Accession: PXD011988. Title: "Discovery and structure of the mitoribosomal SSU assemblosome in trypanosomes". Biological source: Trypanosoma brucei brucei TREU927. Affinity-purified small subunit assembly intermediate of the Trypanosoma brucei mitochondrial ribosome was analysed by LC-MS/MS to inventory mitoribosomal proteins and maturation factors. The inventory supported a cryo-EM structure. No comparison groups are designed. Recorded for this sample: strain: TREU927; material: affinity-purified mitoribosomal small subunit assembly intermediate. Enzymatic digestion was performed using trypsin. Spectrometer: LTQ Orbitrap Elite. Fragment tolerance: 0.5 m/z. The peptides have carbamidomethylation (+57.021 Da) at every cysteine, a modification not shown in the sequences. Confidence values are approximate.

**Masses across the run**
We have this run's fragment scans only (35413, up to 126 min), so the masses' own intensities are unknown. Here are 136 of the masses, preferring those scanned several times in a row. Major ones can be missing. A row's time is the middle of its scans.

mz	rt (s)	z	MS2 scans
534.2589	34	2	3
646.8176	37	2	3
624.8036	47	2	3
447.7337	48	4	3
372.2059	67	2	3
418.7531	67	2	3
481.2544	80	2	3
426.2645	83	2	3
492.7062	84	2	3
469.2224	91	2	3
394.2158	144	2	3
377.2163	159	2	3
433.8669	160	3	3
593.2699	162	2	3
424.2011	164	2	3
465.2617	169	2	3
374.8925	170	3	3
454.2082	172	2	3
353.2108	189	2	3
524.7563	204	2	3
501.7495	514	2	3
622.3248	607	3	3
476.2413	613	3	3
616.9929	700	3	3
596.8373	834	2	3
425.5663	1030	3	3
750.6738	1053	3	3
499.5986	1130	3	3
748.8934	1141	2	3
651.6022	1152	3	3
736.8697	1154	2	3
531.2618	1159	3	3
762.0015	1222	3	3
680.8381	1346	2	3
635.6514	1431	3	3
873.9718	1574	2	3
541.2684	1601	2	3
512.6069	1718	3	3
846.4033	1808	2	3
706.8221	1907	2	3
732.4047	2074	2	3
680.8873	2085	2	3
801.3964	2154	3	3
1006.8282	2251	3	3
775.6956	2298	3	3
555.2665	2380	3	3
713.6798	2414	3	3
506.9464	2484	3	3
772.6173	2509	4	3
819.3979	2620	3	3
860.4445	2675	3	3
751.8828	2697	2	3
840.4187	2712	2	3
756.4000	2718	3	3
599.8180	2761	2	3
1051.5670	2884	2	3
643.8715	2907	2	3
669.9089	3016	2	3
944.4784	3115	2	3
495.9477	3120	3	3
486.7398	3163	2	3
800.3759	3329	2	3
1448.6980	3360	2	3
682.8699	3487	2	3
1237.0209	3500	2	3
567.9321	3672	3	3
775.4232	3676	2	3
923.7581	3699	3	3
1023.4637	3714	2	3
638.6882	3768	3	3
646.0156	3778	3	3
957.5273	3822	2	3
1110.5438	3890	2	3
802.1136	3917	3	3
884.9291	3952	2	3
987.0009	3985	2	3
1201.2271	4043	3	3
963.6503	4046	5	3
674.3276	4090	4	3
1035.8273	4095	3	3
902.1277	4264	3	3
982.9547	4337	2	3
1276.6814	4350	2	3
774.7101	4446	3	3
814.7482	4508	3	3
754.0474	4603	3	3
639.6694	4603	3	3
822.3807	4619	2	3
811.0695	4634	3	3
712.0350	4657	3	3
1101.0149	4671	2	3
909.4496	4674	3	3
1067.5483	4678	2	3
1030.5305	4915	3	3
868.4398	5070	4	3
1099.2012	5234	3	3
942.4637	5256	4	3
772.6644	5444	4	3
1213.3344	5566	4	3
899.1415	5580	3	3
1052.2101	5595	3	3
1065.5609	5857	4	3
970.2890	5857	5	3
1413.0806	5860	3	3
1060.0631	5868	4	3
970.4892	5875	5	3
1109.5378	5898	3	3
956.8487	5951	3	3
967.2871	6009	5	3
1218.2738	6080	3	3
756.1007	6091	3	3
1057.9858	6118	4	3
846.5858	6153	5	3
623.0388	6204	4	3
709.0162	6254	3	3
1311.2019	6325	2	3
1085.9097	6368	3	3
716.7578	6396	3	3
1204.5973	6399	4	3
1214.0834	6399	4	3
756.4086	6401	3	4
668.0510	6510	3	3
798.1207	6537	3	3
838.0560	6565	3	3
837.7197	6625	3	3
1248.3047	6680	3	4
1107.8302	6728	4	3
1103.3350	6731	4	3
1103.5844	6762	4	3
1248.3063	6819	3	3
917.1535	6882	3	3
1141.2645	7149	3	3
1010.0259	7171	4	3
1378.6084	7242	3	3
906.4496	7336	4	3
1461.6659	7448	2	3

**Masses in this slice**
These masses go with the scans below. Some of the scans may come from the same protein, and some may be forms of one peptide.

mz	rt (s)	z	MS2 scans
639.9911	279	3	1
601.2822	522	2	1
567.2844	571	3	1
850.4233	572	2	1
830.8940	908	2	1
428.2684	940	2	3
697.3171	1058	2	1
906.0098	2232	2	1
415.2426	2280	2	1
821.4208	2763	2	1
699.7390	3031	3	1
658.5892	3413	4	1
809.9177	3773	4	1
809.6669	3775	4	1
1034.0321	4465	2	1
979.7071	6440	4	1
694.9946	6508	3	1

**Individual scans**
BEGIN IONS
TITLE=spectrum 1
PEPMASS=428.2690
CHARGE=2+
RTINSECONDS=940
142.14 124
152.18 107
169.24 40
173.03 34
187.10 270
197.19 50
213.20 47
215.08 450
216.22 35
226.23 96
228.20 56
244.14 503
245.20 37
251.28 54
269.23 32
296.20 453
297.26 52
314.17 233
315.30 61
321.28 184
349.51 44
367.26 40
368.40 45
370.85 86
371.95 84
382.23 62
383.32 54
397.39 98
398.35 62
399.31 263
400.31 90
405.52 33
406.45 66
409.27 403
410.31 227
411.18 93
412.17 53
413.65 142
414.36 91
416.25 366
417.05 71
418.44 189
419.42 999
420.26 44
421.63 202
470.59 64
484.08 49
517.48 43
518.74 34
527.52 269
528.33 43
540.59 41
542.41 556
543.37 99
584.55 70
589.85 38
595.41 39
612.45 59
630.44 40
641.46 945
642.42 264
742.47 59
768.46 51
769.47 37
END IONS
Ions assigned: none made
Best hit: no confident match

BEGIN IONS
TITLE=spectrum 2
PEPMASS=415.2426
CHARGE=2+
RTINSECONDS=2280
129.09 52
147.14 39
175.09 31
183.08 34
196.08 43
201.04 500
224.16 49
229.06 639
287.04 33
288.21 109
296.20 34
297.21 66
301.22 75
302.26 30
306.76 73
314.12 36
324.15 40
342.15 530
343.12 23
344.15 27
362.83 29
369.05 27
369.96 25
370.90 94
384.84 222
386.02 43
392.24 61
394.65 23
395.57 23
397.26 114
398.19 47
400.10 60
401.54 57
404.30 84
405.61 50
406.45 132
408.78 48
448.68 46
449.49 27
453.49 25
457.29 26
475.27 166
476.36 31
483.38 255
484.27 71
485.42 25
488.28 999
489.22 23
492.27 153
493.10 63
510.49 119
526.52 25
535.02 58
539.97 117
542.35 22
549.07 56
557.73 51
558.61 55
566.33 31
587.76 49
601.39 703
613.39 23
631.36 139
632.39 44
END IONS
Ions assigned:
y1 +R 175.09
y2 +L 288.21
y4 +AE 488.28
y5 +I 601.39
b2 +DL 229.06
b3 +I 342.15
b5 +AE 542.35
b3-H2O 324.15
a2 201.04
a3 314.12
parent-H2O++ 406.45
y4 13C 489.22
Best hit: DLIAELR (60%)

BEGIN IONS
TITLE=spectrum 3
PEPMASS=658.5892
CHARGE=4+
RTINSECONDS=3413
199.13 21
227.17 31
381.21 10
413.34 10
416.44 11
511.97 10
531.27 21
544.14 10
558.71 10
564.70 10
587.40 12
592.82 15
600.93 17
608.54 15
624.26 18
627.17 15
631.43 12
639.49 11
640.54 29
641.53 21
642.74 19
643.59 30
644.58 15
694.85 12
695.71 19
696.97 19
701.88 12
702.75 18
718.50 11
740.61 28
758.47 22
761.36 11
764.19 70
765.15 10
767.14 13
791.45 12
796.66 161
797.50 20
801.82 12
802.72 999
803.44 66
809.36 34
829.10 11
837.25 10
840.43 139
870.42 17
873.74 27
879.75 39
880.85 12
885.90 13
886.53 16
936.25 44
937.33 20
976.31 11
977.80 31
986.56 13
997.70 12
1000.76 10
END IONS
Ions assigned:
y4 531.27
y19+++ 740.61
y20+++ +A 764.19
y21+++ +D 802.72
y22+++ +L 840.43
b2 +LL 227.17
b16++ 879.75
b17++ +L 936.25
y21-H2O+++ 796.66
a2 199.13
Best hit: LLDALLDHVESVHGEELTEDQLR (90%)
Source protein: RNA-editing complex protein MP81 (25N14.30, Q586L9)

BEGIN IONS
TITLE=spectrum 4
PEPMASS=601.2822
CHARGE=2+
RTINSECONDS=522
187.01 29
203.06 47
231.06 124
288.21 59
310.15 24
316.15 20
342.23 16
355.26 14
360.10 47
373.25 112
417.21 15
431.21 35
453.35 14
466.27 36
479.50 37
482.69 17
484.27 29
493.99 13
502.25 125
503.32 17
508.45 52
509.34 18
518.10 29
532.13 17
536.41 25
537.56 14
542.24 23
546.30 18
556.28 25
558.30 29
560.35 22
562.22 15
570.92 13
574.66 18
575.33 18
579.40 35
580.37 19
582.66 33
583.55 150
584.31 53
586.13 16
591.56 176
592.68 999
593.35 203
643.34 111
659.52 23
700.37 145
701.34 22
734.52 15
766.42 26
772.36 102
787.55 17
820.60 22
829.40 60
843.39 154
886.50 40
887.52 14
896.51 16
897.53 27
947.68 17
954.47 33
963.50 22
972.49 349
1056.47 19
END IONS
Ions assigned:
y8 886.50
y9++ +E 508.45
b2 +GE 187.01
b3 +E 316.15
a3 288.21
y3 or b4 373.25
y4 or b5 502.25
b7 or y6 700.37
parent-H2O++ 592.68
y8 13C 887.52
Best hit: GEEGEVVEPEK (99%)
Source protein: RNA-editing complex protein MP81 (25N14.30, Q586L9)

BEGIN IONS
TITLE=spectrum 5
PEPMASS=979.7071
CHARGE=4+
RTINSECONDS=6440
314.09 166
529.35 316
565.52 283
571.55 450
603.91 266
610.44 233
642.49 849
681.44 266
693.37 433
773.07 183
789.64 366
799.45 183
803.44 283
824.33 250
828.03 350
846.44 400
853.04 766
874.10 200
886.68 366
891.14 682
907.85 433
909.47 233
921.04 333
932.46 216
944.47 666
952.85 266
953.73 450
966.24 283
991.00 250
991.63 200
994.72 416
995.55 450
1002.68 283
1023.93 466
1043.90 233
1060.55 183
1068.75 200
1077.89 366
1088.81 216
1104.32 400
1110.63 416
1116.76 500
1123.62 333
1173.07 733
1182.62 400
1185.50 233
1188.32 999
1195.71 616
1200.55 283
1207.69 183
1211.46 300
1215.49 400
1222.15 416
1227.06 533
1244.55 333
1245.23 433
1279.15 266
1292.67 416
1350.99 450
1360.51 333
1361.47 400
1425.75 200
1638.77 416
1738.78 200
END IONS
Ions assigned: none made
Best hit: not identified

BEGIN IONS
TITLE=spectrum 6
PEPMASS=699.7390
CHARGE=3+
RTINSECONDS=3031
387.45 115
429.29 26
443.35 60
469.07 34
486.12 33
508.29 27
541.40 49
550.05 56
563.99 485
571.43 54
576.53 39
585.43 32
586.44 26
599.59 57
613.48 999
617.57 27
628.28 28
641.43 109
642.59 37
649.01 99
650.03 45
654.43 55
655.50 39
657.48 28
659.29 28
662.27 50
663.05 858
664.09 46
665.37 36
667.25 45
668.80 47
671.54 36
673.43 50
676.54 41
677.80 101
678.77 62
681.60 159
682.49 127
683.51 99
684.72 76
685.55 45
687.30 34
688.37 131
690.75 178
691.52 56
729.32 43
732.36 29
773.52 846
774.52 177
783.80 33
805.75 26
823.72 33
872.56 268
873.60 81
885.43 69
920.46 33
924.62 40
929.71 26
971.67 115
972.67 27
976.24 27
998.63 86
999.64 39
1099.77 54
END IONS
Ions assigned:
y6 676.54
y7 +P 773.52
y7++ 387.45
y8 +V 872.56
y9 +V 971.67
y10 +Q 1099.77
b5 641.43
b8 +PFI 998.63
b9++ +Q 563.99
b10++ +V 613.48
b11++ +V 663.05
b17++ 976.24
b5 13C 642.59
y7 13C 774.52
y8 13C 873.60
y9 13C 972.67
b8 13C 999.64
Best hit: RLHAYPFIQVVPPLGYVK (90%)
Source protein: RNA-editing complex protein MP81 (25N14.30, Q586L9)

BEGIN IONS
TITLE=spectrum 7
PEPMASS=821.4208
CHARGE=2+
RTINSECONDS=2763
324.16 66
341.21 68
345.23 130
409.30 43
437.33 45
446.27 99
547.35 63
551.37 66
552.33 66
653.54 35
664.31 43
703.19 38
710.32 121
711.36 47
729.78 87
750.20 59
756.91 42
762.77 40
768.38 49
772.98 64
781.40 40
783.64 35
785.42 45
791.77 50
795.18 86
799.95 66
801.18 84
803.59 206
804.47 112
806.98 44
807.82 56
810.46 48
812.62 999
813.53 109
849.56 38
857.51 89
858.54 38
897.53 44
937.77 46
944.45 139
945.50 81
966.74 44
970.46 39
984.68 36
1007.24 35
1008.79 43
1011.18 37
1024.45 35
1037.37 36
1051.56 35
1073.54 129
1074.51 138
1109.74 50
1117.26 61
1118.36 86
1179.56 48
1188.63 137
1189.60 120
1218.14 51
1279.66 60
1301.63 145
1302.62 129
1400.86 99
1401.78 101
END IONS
Ions assigned:
y3 +PTK 345.23
y4 +T 446.27
y5 +T 547.35
y6 +Y 710.32
y7 +F 857.51
y8 +S 944.45
y9 +E 1073.54
y10 +D 1188.63
y11 +L 1301.63
y12 +V 1400.86
b3 +QLV 341.21
b7 785.42
b3-NH3 324.16
b4-NH3 437.33
b5-H2O 551.37
b7-NH3 768.38
b10-NH3 1179.56
b11-H2O 1279.66
parent-H2O++ 812.62
y6 13C 711.36
y7 13C 858.54
y8 13C 945.50
y10 13C 1189.60
y11 13C 1302.62
y12 13C 1401.78
Best hit: QLVLDESFYTTPTK (99%)
Source protein: RNA-editing complex protein MP81 (25N14.30, Q586L9)

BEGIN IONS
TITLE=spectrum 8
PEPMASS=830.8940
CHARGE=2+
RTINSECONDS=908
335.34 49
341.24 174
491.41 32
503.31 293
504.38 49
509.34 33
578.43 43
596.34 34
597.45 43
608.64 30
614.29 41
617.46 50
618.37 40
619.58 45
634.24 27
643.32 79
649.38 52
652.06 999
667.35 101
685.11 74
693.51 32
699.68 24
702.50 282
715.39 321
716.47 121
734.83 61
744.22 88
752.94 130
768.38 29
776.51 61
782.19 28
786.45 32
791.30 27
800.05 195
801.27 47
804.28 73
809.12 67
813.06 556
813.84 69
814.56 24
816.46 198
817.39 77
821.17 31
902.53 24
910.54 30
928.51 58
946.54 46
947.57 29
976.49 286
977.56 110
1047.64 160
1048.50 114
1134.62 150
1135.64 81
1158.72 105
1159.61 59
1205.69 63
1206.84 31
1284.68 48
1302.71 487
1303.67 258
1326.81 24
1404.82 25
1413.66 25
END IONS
Ions assigned:
y3 +STK 335.34
y5 +PA 503.31
y7 +PD 715.39
y8 +T 816.46
y9 +C 976.49
y10 +A 1047.64
y11 +S 1134.62
y12 +A 1205.69
y13 +P 1302.71
y13++ 652.06
y14++ +T 702.50
y15++ +T 752.94
b7 614.29
b10 +ACT 946.54
b12 +PD 1158.72
b14 +PA 1326.81
b15 +S 1413.66
y13-H2O 1284.68
b4-H2O 341.24
b6-H2O 509.34
b7-H2O 596.34
b8-H2O 667.35
b10-H2O 928.51
y5 13C 504.38
y7 13C 716.47
b10 13C 947.57
y9 13C 977.56
y10 13C 1048.50
y11 13C 1135.64
b12 13C 1159.61
y12 13C 1206.84
y13 13C 1303.67
Best hit: GVTTPASACTPDPASTK (99%)
Source protein: RNA-editing complex protein MP81 (25N14.30, Q586L9)

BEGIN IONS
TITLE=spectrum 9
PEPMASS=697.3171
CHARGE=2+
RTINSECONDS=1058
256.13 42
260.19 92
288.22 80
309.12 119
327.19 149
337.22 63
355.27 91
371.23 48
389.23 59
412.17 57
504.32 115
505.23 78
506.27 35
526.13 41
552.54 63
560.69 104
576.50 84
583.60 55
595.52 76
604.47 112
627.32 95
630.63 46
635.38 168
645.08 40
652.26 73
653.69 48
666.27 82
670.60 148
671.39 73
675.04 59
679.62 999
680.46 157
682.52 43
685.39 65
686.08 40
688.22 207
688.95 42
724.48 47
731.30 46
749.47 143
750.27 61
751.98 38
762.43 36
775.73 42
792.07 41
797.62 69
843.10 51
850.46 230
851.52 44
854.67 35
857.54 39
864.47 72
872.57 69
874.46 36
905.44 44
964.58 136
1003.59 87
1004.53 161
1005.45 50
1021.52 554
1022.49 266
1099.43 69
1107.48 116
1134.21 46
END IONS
Ions assigned:
y2 +LK 260.19
y3 +E 389.23
y4 +D 504.32
y5 +M 635.38
y6 +N 749.47
y7 +T 850.46
y8 +N 964.58
y9 +G 1021.52
y10++ +V 560.69
y11++ +S 604.47
b10 1005.45
y3-H2O 371.23
y9-H2O 1003.59
y9-NH3 1004.53
b3-H2O 256.13
b4-H2O 355.27
b5-H2O 412.17
b7-H2O 627.32
parent-H2O++ 688.22
y7 13C 851.52
y9 13C 1022.49
Best hit: EGSVGNTNMDELK (99%)
Source protein: RNA-editing complex protein MP81 (25N14.30, Q586L9)

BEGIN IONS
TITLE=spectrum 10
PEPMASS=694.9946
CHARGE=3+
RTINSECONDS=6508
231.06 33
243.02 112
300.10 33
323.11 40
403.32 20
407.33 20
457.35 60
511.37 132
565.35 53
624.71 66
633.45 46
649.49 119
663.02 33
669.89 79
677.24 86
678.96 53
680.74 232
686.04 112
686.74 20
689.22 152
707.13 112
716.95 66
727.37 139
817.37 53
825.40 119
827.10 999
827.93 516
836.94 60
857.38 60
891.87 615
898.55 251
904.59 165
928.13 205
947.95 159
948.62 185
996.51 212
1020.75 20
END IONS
Ions assigned: none made
Best hit: no reliable match

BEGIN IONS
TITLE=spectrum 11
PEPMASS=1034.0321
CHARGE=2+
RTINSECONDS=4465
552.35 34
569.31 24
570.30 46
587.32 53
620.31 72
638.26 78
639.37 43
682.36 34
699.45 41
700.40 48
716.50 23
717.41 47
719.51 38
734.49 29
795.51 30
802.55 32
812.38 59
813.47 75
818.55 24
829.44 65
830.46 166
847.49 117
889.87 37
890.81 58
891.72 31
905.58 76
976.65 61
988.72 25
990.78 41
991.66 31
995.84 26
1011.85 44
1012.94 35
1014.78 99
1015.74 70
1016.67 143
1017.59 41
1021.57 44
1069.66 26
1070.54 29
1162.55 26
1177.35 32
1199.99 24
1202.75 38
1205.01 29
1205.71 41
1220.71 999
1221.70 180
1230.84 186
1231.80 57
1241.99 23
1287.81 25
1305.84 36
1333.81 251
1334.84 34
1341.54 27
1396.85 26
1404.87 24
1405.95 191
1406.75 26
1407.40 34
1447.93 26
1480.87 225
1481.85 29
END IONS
Ions assigned:
y6 620.31
y7 +V 719.51
y8 +V 818.55
y9 +S 905.58
y10 +A 976.65
y12 +PF 1220.71
y13 +L 1333.81
y14 +F 1480.87
b6 587.32
b7 +F 734.49
b8 +L 847.49
b14 1447.93
y12-H2O 1202.75
b6-H2O 569.31
b6-NH3 570.30
b7-H2O 716.50
b7-NH3 717.41
b8-H2O 829.44
b8-NH3 830.46
y12 13C 1221.70
y13 13C 1334.84
y14 13C 1481.85
Best hit: SNSANIFLPFASVVTGTADR (99%)
Source protein: RNA-editing complex protein MP81 (25N14.30, Q586L9)

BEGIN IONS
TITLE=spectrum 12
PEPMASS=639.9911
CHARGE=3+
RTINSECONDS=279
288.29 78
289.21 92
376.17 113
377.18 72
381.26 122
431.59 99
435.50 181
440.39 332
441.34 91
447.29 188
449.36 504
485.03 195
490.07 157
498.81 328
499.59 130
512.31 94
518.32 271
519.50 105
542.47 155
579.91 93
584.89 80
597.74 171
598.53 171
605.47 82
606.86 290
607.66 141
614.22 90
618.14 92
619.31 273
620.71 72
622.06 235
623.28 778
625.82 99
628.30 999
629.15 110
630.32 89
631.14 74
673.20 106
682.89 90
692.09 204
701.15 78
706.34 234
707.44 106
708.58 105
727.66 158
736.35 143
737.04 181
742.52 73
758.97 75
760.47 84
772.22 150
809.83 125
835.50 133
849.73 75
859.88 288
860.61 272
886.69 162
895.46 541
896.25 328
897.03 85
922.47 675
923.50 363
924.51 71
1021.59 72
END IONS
Ions assigned:
y3 +GGR 289.21
y4 +S 376.17
y5 +A 447.29
y6 +A 518.32
y7 +T 619.31
y8 +S 706.34
y9 +E 835.50
y10 +S 922.47
y11 +V 1021.59
y12++ +H 579.91
y13++ +S 623.28
y14++ +V 673.20
y16++ +TA 758.97
y18++ +TT 859.88
y19++ +A 895.46
b8 760.47
b10++ +HV 498.81
b11++ +S 542.47
b12++ +E 606.86
b14++ +ST 701.15
b15++ +A 736.35
b16++ +A 772.22
b8-H2O 742.52
b9++ or y14+++ 449.36
y6 13C 519.50
y8 13C 707.44
y10 13C 923.50
Best hit: KATTTAVSHVSESTAASGGR (99%)
Source protein: RNA-editing complex protein MP81 (25N14.30, Q586L9)

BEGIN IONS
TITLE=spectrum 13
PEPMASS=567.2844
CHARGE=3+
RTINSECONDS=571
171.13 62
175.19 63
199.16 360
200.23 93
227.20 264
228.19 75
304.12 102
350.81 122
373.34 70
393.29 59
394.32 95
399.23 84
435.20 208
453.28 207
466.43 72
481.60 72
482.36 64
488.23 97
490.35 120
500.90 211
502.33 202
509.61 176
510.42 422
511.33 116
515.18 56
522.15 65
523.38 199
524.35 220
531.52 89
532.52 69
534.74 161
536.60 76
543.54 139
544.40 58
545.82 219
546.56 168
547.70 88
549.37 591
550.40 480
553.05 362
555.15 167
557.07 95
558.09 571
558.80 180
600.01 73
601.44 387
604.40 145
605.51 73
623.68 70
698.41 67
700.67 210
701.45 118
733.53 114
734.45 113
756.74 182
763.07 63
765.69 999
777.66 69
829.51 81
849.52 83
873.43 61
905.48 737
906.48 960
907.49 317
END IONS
Ions assigned:
y3 +PEK 373.34
y4 +E 502.33
y5 +V 601.44
y6 +V 700.67
y6++ 350.81
y7 +E 829.51
y14++ 765.69
b2 +AV 171.13
b10++ 500.90
b12++ +VV 600.01
b15++ +EPE 777.66
Best hit: AVEAKGEEGEVVEPEK (90%)
Source protein: RNA-editing complex protein MP81 (25N14.30, Q586L9)

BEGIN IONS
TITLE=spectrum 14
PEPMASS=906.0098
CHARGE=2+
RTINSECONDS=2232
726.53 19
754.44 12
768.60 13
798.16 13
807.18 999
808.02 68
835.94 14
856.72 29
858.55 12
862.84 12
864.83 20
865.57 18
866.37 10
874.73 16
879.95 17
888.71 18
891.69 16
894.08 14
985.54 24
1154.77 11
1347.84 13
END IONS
Ions assigned:
y15++ 807.18
y16++ +V 856.72
Best hit: VVPPAPVEQDALAVHIR (50%)
Source protein: RNA-editing complex protein MP81 (25N14.30, Q586L9), if the peptide is right

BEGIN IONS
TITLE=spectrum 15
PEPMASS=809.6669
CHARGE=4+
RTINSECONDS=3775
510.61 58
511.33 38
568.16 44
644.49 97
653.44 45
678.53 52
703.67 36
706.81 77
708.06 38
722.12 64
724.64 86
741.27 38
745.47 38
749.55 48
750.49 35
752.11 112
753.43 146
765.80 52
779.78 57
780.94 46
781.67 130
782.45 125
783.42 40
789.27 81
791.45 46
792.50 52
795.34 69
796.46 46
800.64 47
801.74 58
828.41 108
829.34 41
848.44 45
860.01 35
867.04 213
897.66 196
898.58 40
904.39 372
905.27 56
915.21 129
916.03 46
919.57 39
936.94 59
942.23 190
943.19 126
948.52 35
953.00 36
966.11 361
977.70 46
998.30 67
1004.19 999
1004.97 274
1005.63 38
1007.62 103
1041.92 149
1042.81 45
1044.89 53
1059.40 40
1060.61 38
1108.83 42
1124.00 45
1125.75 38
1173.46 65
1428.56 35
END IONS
Ions assigned:
y15++ 897.66
y16++ +H 966.11
y21+++ 828.41
y23+++ +LD 904.39
y24+++ +L 942.23
y26+++ +DA 1004.19
b24+++ 915.21
y16+++ or b12-H2O++ 644.49
y27+++ or b19-H2O++ 1041.92
Best hit: LLDALLDHVESVHGEELTEDQLRELYAK (99%)
Source protein: RNA-editing complex protein MP81 (25N14.30, Q586L9)

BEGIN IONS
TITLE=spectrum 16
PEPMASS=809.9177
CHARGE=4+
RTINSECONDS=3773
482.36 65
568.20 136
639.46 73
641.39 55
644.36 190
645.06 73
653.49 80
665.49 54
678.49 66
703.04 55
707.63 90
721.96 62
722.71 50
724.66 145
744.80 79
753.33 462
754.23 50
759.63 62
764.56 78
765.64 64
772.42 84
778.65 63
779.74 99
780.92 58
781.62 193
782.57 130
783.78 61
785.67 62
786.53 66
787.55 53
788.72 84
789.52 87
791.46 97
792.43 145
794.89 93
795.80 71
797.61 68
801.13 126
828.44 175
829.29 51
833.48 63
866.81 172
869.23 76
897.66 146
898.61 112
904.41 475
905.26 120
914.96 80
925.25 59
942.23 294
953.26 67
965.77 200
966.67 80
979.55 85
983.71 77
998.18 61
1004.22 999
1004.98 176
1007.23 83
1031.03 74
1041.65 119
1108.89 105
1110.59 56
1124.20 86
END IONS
Ions assigned:
y15++ 897.66
y23+++ 904.41
y26+++ +DAL 1004.22
b6 639.46
b12++ 653.49
b20++ 1108.89
b24+++ 914.96
y25+++ or y16++ 965.77
Best hit: LLDALLDHVESVHGEELTEDQLRELYAK as its M+1 isotope (99%)
Source protein: RNA-editing complex protein MP81 (25N14.30, Q586L9)

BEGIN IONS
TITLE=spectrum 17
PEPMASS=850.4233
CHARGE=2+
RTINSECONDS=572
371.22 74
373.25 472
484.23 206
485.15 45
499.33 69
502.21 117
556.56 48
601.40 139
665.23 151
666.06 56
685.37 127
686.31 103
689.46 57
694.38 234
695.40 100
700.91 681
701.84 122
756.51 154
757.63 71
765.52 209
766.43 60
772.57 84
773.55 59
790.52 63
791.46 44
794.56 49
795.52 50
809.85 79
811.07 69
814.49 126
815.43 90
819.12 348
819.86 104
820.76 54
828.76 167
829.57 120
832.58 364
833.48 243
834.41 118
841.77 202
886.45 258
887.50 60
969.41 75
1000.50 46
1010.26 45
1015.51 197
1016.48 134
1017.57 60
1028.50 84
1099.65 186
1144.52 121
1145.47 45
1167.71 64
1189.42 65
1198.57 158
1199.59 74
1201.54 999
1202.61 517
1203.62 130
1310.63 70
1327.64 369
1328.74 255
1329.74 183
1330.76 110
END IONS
The same neutral mass as scan 13, in a different charge state and at about the same time. Recurring here: scan 13's y3, y4 and y14++.
Ions assigned:
y3 +PEK 373.25
y4 +E 502.21
y8 886.45
y9 +E 1015.51
y10 +E 1144.52
y11 +G 1201.54
y13++ +AK 700.91
y14++ +E 765.52
b4 371.22
b5 +K 499.33
b7 +GE 685.37
b8 +E 814.49
b10 +GE 1000.50
b11 +V 1099.65
b12 +V 1198.57
b13 +E 1327.64
y4-H2O 484.23
y14-H2O++ 756.51
b13-NH3 1310.63
y5 or y11++ 601.40
parent-H2O++ 841.77
y8 13C 887.50
y9 13C 1016.48
y10 13C 1145.47
b12 13C 1199.59
y11 13C 1202.61
b13 13C 1328.74
Best hit: AVEAKGEEGEVVEPEK (99%)
Source protein: RNA-editing complex protein MP81 (25N14.30, Q586L9)

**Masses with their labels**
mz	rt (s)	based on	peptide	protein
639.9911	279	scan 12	KATTTAVSHVSESTAASGGR	25N14.30
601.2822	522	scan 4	GEEGEVVEPEK	25N14.30
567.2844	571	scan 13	AVEAKGEEGEVVEPEK	25N14.30
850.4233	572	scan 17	AVEAKGEEGEVVEPEK	25N14.30
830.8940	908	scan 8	GVTTPASACTPDPASTK	25N14.30
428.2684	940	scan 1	no label	-
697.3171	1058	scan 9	EGSVGNTNMDELK	25N14.30
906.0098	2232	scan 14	VVPPAPVEQDALAVHIR (only a guess)	25N14.30, if the peptide is right
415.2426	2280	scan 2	DLIAELR (uncertain)	-
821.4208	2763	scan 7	QLVLDESFYTTPTK	25N14.30
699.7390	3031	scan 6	RLHAYPFIQVVPPLGYVK	25N14.30
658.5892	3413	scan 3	LLDALLDHVESVHGEELTEDQLR	25N14.30
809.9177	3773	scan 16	LLDALLDHVESVHGEELTEDQLRELYAK as its M+1 isotope	25N14.30
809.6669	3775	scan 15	LLDALLDHVESVHGEELTEDQLRELYAK	25N14.30
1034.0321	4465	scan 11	SNSANIFLPFASVVTGTADR	25N14.30
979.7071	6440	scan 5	no label	-
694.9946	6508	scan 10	no label	-

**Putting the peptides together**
- Scans 3, 4, 6, 7, 8, 9, 11, 12, 13, 15, 16 and 17: 10 peptides of RNA-editing complex protein MP81 (25N14.30, Q586L9). These scans cover residues 146-159, 162-181, 336-355, 530-557, 587-599, 665-697 and 742-759 of its 762 residues. Scan 14 may belong here too.